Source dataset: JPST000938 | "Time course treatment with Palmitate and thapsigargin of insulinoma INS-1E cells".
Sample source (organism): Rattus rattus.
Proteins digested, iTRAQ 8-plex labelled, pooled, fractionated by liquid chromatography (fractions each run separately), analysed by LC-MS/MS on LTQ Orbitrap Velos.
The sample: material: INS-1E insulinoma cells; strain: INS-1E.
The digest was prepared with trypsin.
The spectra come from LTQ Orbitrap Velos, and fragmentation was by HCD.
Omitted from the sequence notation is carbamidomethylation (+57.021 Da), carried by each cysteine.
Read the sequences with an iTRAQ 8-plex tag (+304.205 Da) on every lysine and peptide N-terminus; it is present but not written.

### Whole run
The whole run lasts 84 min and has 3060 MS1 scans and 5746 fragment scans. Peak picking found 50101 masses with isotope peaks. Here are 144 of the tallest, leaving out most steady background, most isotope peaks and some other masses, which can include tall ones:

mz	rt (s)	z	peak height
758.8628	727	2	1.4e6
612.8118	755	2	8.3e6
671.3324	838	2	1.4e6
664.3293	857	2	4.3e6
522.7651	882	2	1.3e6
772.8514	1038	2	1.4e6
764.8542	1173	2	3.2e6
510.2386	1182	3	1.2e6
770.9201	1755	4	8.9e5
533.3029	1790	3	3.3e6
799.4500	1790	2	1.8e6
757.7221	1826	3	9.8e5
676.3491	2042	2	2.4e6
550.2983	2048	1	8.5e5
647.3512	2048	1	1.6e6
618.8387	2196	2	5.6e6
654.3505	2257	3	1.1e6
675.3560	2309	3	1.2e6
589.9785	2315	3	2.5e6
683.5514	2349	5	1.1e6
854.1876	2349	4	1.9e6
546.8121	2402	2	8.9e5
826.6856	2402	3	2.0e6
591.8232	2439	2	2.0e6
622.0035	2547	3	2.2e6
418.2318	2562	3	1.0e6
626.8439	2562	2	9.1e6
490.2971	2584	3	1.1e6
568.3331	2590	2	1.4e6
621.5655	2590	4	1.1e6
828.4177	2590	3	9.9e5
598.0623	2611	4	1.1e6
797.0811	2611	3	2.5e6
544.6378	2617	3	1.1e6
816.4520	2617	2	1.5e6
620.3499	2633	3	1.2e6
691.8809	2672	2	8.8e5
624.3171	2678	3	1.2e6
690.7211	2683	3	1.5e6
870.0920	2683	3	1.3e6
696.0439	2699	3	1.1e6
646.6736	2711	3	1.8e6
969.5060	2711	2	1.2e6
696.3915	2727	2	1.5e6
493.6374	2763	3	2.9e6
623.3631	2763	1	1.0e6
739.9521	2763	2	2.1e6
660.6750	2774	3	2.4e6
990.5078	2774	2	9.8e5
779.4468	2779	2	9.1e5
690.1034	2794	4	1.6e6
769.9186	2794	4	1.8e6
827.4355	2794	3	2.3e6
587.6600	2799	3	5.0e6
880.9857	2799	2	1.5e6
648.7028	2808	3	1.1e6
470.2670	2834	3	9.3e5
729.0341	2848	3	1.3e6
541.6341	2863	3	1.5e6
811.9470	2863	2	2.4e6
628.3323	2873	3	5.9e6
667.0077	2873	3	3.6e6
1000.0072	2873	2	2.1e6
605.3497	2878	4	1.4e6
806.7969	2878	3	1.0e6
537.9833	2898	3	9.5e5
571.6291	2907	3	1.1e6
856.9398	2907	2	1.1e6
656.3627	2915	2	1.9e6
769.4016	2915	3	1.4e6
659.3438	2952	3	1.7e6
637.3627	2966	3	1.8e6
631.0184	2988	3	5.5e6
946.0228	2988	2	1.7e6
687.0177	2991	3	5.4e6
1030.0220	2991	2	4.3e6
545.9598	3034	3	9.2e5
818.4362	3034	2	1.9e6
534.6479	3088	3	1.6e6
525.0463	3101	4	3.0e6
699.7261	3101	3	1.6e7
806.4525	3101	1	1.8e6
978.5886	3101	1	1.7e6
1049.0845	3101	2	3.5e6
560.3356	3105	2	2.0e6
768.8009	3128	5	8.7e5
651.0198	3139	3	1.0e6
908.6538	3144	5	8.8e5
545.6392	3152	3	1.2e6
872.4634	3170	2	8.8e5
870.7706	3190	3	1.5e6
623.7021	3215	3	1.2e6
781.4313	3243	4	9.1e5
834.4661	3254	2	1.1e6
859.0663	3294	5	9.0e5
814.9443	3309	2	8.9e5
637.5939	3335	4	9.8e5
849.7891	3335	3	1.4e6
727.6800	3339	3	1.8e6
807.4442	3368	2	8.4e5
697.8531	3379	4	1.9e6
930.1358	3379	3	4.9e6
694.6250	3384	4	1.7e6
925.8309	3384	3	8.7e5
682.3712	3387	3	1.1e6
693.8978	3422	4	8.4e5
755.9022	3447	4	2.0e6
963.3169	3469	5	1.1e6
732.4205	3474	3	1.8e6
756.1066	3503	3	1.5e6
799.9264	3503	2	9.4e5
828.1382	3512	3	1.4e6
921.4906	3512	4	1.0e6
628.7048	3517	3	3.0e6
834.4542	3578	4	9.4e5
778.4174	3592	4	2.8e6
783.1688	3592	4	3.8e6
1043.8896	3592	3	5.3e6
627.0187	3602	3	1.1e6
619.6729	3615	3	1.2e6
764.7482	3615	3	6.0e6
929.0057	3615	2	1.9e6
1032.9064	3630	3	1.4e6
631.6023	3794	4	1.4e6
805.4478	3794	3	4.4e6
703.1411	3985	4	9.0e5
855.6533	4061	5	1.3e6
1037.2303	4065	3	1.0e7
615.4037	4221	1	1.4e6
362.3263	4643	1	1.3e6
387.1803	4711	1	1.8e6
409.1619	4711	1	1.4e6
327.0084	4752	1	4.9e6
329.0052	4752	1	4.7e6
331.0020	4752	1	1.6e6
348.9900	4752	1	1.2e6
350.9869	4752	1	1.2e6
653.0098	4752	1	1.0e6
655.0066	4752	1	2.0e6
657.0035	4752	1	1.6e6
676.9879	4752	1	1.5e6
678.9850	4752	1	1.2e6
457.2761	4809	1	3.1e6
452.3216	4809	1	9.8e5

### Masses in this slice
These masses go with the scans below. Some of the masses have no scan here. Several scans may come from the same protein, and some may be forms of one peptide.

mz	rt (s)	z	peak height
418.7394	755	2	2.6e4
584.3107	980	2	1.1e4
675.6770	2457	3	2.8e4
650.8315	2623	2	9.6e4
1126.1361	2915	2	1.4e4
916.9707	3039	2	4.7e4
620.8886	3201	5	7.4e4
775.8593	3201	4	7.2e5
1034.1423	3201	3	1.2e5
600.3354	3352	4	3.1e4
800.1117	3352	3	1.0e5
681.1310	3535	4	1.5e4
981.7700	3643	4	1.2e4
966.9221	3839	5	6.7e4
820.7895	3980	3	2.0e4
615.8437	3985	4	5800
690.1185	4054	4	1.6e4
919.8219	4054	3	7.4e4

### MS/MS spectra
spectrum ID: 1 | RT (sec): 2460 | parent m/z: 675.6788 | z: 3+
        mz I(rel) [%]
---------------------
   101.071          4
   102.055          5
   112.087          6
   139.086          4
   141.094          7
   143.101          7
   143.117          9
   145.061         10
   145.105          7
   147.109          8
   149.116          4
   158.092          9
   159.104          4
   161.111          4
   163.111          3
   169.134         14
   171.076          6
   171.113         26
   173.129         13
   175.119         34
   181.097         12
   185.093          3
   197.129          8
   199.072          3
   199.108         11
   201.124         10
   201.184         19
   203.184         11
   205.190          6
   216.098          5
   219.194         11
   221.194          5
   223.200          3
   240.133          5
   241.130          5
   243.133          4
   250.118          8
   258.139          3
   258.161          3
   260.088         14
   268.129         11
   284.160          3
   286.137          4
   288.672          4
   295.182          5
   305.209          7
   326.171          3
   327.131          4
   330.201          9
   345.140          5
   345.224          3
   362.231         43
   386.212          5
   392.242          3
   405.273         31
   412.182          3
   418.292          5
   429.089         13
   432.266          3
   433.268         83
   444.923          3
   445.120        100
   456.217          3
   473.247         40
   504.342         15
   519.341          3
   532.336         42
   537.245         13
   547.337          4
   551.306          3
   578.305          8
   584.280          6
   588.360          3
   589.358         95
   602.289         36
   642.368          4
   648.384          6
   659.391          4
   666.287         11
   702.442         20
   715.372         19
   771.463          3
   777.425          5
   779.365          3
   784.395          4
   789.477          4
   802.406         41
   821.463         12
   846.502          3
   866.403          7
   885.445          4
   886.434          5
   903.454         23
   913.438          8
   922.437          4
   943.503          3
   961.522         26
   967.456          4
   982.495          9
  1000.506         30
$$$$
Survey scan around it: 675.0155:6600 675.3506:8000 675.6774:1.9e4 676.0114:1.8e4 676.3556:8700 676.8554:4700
Candidate sequences: {"GAVGLSGDPTSLESQM[+15.9949]R": 0.99}
Marked peaks: 175.12 is y1 | 537.25 is y4 | 666.29 is y5 | 779.37 is y6 | 866.40 is y7 | 967.46 is y8 | 362.23 is b1 | 433.27 is b2 | 532.34 is b3 | 589.36 is b4 | 702.44 is b5 | 789.48 is b6 | 846.50 is b7 | 961.52 is b8 | 158.09 is y1-NH3 | 386.21 is y3-CH4SO | 473.25 is y4-CH4SO | 602.29 is y5-CH4SO | 715.37 is y6-CH4SO | 802.41 is y7-CH4SO | 903.45 is y8-CH4SO | 1000.51 is y9-CH4SO | 771.46 is b6-H2O | 943.50 is b8-H2O | 405.27 is a2 | 504.34 is a3 | 260.09 is int SGD | 268.13 is int PTS-H2O | 286.14 is int PTS | 327.13 is int ESQ-H2O | 345.14 is int ESQ | 101.07 is Q immonium | 102.06 is E immonium | 112.09 is R-NH3 immonium | 305.21 is tag ion

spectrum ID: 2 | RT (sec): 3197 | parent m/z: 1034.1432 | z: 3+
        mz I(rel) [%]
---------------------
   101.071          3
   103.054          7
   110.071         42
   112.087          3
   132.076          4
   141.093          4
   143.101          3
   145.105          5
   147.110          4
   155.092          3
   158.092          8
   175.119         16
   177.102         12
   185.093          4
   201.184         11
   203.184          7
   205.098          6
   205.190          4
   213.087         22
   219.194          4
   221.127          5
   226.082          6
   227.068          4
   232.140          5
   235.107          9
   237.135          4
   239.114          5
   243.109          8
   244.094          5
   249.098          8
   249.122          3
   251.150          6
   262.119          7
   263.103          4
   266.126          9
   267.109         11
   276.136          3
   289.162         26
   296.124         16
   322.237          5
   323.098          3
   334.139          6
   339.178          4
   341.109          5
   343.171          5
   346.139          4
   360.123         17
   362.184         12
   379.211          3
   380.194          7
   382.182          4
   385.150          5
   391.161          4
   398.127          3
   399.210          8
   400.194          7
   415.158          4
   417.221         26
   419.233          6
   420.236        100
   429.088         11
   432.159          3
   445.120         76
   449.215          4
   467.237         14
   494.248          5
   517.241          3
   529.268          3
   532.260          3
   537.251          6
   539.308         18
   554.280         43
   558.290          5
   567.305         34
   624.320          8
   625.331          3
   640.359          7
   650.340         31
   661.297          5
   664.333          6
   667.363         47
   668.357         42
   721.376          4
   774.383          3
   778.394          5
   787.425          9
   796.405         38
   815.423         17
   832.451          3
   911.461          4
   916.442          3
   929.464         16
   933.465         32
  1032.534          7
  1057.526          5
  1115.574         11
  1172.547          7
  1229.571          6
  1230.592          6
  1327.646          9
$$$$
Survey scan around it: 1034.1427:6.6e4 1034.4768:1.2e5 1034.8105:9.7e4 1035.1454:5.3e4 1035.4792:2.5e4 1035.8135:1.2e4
Candidate sequences: {"DFTFNQDGFADFPDM[+15.9949]VHELHQGGR": 0.99}
Marked peaks: 175.12 is y1 | 232.14 is y2 | 289.16 is y3 | 417.22 is y4 | 554.28 is y5 | 667.36 is y6 | 796.41 is y7 | 933.47 is y8 | 467.24 is y8^2 | 1032.53 is y9 | 420.24 is b1 | 567.31 is b2 | 668.36 is b3 | 815.42 is b4 | 929.46 is b5 | 1057.53 is b6 | 1172.55 is b7 | 1229.57 is b8 | 158.09 is y1-NH3 | 399.21 is y4-H2O | 400.19 is y4-NH3 | 537.25 is y5-NH3 | 778.39 is y7-H2O | 916.44 is y8-NH3 | 1115.57 is y10-CH4SO | 1230.59 is y11-CH4SO | 1327.65 is y12-CH4SO | 650.34 is b3-H2O | 911.46 is b5-H2O | 539.31 is a2 | 640.36 is a3 | 787.43 is a4 | 177.10 is int GF-CO | 185.09 is int PD-CO | 205.10 is int GF | 213.09 is int PD | 221.13 is int FT-CO | 235.11 is int DF-CO | 237.14 is int VH | 239.11 is int HE-CO | 243.11 is int NQ | 244.09 is int QD | 249.10 is int HE-H2O | 249.12 is int FT | 251.15 is int LH | 262.12 is int FN | 263.10 is int DF | 266.13 is int HQ | 267.11 is int HE | 276.14 is int GFA | 334.14 is int FAD | 360.12 is int PDM[+15.9949] | 362.18 is int HEL-H2O | 379.21 is int LHQ | 380.19 is int HEL | 391.16 is int DGFA | 415.16 is int NQDG | 101.07 is Q immonium | 110.07 is H immonium | 112.09 is R-NH3 immonium

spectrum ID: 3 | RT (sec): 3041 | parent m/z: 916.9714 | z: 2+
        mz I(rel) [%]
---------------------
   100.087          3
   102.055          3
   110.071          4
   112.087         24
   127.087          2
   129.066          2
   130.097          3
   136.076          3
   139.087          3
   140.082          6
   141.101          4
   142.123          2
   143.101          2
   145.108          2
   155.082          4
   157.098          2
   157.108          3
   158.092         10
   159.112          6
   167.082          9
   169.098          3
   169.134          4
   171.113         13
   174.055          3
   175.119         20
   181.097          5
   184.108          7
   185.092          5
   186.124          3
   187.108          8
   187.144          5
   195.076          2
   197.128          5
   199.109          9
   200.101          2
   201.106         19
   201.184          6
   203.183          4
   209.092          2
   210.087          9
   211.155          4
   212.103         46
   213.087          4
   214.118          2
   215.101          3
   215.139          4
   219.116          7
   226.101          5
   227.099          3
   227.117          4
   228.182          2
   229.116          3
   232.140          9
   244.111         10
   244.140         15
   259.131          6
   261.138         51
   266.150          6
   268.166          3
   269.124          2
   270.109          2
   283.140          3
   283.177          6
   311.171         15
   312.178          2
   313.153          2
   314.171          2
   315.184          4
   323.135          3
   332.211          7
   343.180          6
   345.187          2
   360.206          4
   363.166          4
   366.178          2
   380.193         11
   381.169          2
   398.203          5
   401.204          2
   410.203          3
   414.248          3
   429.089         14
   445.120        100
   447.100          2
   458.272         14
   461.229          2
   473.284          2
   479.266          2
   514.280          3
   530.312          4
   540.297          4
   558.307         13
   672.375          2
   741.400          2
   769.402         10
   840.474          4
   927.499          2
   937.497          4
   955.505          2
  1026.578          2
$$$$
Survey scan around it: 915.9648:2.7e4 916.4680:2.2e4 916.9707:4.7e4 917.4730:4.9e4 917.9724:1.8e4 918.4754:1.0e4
Candidate sequences: unidentified

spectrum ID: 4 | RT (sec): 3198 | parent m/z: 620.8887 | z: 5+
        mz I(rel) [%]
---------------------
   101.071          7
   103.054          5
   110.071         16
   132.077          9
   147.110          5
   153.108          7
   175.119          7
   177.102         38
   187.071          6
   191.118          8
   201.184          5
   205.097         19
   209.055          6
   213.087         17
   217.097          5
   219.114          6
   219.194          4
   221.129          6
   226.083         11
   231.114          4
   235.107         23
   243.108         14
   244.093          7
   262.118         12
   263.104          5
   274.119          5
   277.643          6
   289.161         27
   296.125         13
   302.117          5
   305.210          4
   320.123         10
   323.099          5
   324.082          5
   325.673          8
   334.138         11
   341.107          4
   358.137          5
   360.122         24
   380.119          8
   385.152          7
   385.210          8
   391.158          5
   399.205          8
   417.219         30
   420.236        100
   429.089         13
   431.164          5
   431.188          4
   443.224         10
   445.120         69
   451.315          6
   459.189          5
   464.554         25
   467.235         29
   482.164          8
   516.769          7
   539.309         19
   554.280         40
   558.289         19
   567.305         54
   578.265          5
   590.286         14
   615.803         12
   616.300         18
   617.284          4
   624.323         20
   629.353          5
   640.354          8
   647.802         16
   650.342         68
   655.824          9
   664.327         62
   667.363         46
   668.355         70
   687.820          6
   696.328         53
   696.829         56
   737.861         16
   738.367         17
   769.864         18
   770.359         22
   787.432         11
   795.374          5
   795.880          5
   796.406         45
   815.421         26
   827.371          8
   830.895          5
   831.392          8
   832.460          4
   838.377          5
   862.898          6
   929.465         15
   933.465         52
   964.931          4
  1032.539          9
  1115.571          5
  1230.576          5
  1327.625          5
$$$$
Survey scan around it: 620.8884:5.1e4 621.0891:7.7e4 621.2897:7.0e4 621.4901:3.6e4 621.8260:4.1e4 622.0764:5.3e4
The same neutral mass as scan 2, at another charge and at about the same time. Recurring here: scan 2's y3, y4, y5, y6, y7, y8, y8^2 and y9.
Candidate sequences: {"DFTFNQDGFADFPDM[+15.9949]VHELHQGGR": 0.99}
Marked peaks: 175.12 is y1 | 289.16 is y3 | 417.22 is y4 | 554.28 is y5 | 277.64 is y5^2 | 667.36 is y6 | 796.41 is y7 | 933.47 is y8 | 467.24 is y8^2 | 1032.54 is y9 | 516.77 is y9^2 | 590.29 is y10^2 | 647.80 is y11^2 | 696.33 is y12^2 | 464.55 is y12^3 | 769.86 is y13^2 | 827.37 is y14^2 | 862.90 is y15^2 | 964.93 is y17^2 | 420.24 is b1 | 567.31 is b2 | 668.36 is b3 | 815.42 is b4 | 929.47 is b5 | 399.21 is y4-H2O | 325.67 is y6-NH3^2 | 1115.57 is y10-CH4SO | 558.29 is y10-CH4SO^2 | 615.80 is y11-CH4SO^2 | 664.33 is y12-CH4SO^2 | 687.82 is y12-NH3^2 | 737.86 is y13-CH4SO^2 | 795.37 is y14-CH4SO^2 | 830.90 is y15-CH4SO^2 | 650.34 is b3-H2O | 539.31 is a2 | 640.35 is a3 | 787.43 is a4 | 617.28 is p-H2O^5 | 177.10 is int GF-CO | 187.07 is int AD | 191.12 is int FA-CO | 205.10 is int GF | 213.09 is int PD | 219.11 is int FA | 235.11 is int DF-CO | 243.11 is int NQ | 244.09 is int QD | 262.12 is int FN | 263.10 is int DF | 320.12 is int DGF | 334.14 is int FAD | 358.14 is int NQD | 360.12 is int PDM[+15.9949] | 391.16 is int DGFA | 431.19 is int ADFP | 459.19 is int PDM[+15.9949]V | 101.07 is Q immonium | 110.07 is H immonium | 305.21 is tag ion | 616.30 is y11-CH4SO^2 isotope | 696.83 is y12^2 isotope | 738.37 is y13-CH4SO^2 isotope | 770.36 is y13^2 isotope | 795.88 is y14-CH4SO^2 isotope | 831.39 is y15-CH4SO^2 isotope

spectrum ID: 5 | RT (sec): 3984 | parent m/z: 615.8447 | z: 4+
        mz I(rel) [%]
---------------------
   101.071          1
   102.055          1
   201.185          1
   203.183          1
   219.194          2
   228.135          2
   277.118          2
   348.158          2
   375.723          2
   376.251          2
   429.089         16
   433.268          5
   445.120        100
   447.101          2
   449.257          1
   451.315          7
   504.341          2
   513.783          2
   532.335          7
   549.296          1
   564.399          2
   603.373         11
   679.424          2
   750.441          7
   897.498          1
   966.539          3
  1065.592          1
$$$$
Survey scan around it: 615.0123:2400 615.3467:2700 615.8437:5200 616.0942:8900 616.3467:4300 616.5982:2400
Candidate sequences: {"AGVAFFEAAVQVGTEDLK": 0.99}
Marked peaks: 451.32 is y1 | 564.40 is y2 | 679.42 is y3 | 966.54 is y6 | 376.25 is b1 | 433.27 is b2 | 532.34 is b3 | 603.37 is b4 | 750.44 is b5 | 504.34 is a3 | 228.14 is int GVA | 348.16 is int FEA | 101.07 is Q immonium | 102.06 is E immonium

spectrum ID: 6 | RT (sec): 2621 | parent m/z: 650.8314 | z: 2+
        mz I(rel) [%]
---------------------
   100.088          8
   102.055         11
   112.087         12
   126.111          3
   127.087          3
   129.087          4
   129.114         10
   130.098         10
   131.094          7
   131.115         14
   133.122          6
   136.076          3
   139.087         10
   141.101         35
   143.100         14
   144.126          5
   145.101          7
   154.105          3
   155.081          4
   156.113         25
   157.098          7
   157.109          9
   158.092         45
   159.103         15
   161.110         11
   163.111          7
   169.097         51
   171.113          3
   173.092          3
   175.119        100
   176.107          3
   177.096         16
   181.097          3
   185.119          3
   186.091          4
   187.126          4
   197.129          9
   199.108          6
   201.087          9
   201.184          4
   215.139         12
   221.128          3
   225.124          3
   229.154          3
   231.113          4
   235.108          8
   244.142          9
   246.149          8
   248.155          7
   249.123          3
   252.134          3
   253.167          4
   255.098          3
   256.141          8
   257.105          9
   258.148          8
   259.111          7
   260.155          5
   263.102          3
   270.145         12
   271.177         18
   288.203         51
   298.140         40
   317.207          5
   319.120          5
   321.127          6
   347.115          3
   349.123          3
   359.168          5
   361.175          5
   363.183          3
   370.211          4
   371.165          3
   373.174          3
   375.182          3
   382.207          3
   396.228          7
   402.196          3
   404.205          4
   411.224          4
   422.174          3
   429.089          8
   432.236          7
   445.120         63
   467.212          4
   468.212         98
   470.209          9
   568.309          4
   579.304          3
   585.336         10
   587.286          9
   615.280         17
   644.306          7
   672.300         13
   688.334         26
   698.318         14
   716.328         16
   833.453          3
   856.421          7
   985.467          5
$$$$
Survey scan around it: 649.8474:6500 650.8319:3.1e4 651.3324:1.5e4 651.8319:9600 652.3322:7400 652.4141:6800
Candidate sequences: no peptide assigned

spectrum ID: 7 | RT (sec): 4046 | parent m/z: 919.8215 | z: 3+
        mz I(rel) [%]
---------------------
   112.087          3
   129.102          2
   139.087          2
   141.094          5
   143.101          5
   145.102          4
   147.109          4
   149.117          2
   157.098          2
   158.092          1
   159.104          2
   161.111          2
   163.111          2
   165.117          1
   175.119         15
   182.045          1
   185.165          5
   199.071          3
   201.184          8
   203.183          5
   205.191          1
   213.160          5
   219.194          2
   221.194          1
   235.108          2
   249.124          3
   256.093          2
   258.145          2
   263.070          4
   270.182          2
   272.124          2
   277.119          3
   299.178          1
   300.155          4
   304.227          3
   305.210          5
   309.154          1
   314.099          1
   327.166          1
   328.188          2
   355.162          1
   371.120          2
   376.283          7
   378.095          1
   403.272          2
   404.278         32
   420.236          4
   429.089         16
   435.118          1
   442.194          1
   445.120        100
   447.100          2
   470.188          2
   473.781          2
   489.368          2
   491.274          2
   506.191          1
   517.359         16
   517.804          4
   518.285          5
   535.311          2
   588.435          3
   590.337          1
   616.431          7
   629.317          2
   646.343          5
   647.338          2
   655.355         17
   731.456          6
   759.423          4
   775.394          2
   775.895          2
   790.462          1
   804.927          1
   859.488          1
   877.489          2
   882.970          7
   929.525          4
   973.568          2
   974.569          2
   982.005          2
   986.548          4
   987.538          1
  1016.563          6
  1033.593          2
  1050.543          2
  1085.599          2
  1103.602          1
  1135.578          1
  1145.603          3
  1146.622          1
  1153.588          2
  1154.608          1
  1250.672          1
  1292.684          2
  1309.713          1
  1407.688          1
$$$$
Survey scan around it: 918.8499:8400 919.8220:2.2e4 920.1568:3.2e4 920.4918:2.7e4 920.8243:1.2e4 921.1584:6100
Candidate sequences: {"VLVDM[+15.9949]DGVLADFESGLLQGFRR": 0.99}
Marked peaks: 175.12 is y1 | 535.31 is y4 | 473.78 is y8^2 | 1033.59 is y9 | 1309.71 is y11 | 655.36 is y11^2 | 804.93 is y14^2 | 882.97 is y16^2 | 404.28 is b1 | 517.36 is b2 | 616.43 is b3 | 731.46 is b4 | 1050.54 is b7 | 158.09 is y1-NH3 | 518.29 is y4-NH3 | 646.34 is y5-NH3 | 759.42 is y6-NH3 | 929.53 is y8-NH3 | 1016.56 is y9-NH3 | 1145.60 is y10-NH3 | 1292.68 is y11-NH3 | 1407.69 is y12-NH3 | 986.55 is b7-CH4SO | 1085.60 is b8-CH4SO | 376.28 is a1 | 489.37 is a2 | 588.44 is a3 | 258.15 is int SGL | 270.18 is int GVL | 272.12 is int DGV | 300.16 is int LAD | 328.19 is int LVD | 378.10 is int DM[+15.9949]D | 435.12 is int DM[+15.9949]DG | 112.09 is R-NH3 immonium | 305.21 is tag ion | 647.34 is y5-NH3 isotope | 987.54 is b7-CH4SO isotope | 1146.62 is y10-NH3 isotope

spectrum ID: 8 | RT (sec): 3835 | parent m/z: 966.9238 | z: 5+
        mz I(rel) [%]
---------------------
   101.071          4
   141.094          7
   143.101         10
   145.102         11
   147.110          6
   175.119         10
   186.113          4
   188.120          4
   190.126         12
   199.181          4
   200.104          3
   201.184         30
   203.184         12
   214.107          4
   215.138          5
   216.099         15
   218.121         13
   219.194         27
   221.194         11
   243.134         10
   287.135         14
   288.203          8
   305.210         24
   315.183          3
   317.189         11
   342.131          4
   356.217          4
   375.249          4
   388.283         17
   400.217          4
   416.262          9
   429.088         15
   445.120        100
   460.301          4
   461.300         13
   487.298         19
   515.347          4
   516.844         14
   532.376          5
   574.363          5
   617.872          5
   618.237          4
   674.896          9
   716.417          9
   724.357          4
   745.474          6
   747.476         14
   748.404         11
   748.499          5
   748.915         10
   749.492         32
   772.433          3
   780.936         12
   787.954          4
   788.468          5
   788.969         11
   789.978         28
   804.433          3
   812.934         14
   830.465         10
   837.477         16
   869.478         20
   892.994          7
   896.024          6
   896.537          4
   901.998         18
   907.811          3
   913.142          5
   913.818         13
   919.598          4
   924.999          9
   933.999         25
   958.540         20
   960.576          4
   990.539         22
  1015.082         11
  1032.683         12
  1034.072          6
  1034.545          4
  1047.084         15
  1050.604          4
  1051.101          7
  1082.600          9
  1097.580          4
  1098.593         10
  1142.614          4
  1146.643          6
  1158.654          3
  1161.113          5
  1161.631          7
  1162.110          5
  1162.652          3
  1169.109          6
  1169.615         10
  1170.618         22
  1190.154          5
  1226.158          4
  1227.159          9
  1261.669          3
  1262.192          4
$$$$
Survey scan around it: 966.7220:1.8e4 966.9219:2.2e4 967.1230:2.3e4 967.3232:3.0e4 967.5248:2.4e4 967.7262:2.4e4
Candidate sequences: no peptide assigned

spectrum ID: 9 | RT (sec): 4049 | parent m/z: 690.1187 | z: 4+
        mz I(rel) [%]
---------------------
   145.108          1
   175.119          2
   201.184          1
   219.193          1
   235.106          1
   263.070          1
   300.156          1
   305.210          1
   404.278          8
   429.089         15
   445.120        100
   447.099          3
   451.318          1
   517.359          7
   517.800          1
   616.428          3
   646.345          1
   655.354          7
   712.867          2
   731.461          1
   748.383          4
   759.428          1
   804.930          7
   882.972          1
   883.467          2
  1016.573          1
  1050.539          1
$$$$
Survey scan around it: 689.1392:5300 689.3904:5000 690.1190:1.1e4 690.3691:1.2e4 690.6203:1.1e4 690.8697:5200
The same neutral mass as scan 7, in a different charge state and at about the same time. Recurring here: that scan's b2, b3, b4, b7, y1, y11^2, y14^2 and y16^2.
Candidate sequences: {"VLVDM[+15.9949]DGVLADFESGLLQGFRR": 0.99}
Marked peaks: 175.12 is y1 | 655.35 is y11^2 | 712.87 is y12^2 | 748.38 is y13^2 | 804.93 is y14^2 | 882.97 is y16^2 | 404.28 is b1 | 517.36 is b2 | 616.43 is b3 | 731.46 is b4 | 1050.54 is b7 | 646.35 is y5-NH3 | 759.43 is y6-NH3 | 1016.57 is y9-NH3 | 300.16 is int LAD | 305.21 is tag ion | 883.47 is y16^2 isotope

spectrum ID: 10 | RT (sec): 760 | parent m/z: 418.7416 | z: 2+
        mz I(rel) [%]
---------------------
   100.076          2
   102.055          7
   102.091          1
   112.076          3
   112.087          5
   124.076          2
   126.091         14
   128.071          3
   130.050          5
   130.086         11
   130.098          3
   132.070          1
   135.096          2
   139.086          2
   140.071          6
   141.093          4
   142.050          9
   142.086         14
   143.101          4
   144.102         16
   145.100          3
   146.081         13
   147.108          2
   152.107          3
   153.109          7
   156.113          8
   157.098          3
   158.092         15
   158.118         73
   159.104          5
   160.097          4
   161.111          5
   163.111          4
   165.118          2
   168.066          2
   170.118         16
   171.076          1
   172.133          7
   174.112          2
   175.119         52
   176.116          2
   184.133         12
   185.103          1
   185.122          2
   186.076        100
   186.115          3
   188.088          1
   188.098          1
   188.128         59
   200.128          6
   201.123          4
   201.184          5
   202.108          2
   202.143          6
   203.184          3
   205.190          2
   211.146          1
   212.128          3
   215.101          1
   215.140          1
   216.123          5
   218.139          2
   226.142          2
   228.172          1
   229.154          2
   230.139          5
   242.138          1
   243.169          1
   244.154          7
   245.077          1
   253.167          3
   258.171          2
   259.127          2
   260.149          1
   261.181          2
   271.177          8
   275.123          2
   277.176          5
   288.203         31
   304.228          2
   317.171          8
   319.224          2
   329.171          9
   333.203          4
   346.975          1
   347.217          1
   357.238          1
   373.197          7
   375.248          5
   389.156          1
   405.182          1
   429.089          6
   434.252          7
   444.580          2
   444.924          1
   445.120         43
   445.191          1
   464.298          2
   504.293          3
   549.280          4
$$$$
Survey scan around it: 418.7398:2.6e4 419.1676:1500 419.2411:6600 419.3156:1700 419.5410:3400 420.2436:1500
Candidate sequences: not identified

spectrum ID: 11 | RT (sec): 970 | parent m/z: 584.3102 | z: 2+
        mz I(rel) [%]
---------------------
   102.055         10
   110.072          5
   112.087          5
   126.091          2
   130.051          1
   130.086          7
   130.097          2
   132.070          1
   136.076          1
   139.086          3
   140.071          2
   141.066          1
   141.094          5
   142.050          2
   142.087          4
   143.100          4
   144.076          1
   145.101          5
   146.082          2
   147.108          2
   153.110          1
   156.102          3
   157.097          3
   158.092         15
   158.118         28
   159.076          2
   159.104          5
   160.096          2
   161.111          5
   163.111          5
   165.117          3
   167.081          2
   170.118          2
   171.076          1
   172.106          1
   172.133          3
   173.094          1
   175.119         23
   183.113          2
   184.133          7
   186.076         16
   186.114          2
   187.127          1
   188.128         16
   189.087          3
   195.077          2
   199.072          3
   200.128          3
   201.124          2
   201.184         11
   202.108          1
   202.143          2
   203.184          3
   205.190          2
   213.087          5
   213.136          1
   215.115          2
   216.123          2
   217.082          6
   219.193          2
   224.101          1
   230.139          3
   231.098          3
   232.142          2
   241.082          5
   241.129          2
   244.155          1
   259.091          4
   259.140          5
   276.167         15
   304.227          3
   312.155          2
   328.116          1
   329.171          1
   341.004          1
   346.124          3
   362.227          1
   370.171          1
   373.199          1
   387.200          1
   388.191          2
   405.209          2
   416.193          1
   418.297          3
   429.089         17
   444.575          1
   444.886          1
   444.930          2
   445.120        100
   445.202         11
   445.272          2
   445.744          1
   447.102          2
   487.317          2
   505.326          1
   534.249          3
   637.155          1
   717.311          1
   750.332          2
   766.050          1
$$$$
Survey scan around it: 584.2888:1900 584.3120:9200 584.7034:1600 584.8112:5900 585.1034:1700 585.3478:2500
Candidate sequences: {"LSEEETR": 0.45, "ISEEETR": 0.45}
Marked peaks (first sequence): 175.12 is y1 | 276.17 is y2 | 405.21 is y3 | 534.25 is y4 | 750.33 is y6 | 418.30 is b1 | 505.33 is b2 | 158.09 is y1-NH3 | 259.14 is y2-NH3 | 387.20 is y3-H2O | 487.32 is b2-H2O | 102.06 is E immonium | 112.09 is R-NH3 immonium

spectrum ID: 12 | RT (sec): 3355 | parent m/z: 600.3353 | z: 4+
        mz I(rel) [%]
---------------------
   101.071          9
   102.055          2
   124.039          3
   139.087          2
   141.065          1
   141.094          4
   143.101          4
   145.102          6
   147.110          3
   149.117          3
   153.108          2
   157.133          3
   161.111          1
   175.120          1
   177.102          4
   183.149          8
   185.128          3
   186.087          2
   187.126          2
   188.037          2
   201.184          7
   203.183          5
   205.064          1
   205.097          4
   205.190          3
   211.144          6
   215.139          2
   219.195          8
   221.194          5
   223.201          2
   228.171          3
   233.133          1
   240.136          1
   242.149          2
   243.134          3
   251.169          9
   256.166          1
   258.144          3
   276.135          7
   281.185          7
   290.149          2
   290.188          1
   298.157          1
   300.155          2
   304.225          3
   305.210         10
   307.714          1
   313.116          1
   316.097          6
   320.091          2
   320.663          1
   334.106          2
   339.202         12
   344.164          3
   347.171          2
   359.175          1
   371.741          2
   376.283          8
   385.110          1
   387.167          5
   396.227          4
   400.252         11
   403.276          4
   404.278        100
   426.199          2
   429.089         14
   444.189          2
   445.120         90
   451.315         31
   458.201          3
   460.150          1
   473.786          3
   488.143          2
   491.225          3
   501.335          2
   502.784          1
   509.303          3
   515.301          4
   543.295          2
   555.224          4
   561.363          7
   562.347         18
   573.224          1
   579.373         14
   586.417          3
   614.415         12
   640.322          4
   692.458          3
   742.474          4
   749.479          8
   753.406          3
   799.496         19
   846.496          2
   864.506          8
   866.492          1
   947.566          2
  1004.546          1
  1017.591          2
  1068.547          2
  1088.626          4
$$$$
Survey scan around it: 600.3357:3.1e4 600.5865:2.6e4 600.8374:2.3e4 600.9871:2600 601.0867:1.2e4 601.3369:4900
Candidate sequences: {"VPLQGFAALEGM[+15.9949]N[+0.9840]GIQK": 0.90}
Marked peaks: 451.32 is y1 | 579.37 is y2 | 290.19 is y2^2 | 692.46 is y3 | 749.48 is y4 | 864.51 is y5 | 1068.55 is y7 | 404.28 is b1 | 501.34 is b2 | 614.42 is b3 | 742.47 is b4 | 799.50 is b5 | 1017.59 is b7 | 1088.63 is b8 | 561.36 is y2-H2O | 562.35 is y2-NH3 | 376.28 is a1 | 586.42 is a3 | 256.17 is int AAL | 276.14 is int GFA | 290.15 is int FAA | 300.16 is int LEG | 316.10 is int EGM[+15.9949]-H2O | 320.09 is int GM[+15.9949]N[+0.9840] | 334.11 is int EGM[+15.9949] | 339.20 is int PLQ | 347.17 is int GFAA | 396.23 is int PLQG | 543.30 is int PLQGF | 101.07 is Q immonium | 102.06 is E immonium | 305.21 is tag ion

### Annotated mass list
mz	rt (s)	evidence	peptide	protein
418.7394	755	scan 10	not assigned	-
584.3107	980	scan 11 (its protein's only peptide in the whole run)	LSEEETR (I or L uncertain)	Lrrc9 (rests on one peptide)
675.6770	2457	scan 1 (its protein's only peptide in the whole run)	GAVGLSGDPTSLESQM[+15.9949]R	Syne1 (rests on one peptide)
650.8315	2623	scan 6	not assigned	-
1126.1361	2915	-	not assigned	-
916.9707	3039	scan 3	not assigned	-
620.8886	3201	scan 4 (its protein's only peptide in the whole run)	DFTFNQDGFADFPDM[+15.9949]VHELHQGGR	Gaa (rests on one peptide)
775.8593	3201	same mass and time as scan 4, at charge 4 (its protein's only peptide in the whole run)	DFTFNQDGFADFPDM[+15.9949]VHELHQGGR	Gaa (rests on one peptide)
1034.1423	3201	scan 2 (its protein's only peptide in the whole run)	DFTFNQDGFADFPDM[+15.9949]VHELHQGGR	Gaa (rests on one peptide)
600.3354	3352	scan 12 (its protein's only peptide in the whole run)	VPLQGFAALEGM[+15.9949]N[+0.9840]GIQK	Huwe1 (rests on one peptide)
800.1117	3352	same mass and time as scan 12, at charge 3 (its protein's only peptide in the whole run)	VPLQGFAALEGM[+15.9949]N[+0.9840]GIQK	Huwe1 (rests on one peptide)
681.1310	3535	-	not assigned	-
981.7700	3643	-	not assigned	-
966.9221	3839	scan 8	not assigned	-
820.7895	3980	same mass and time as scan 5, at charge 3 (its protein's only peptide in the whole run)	AGVAFFEAAVQVGTEDLK	Gpsm1 (rests on one peptide)
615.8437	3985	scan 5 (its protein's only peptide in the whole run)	AGVAFFEAAVQVGTEDLK	Gpsm1 (rests on one peptide)
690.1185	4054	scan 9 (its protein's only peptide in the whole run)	VLVDM[+15.9949]DGVLADFESGLLQGFRR	Nt5c (rests on one peptide)
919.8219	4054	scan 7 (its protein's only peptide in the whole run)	VLVDM[+15.9949]DGVLADFESGLLQGFRR	Nt5c (rests on one peptide)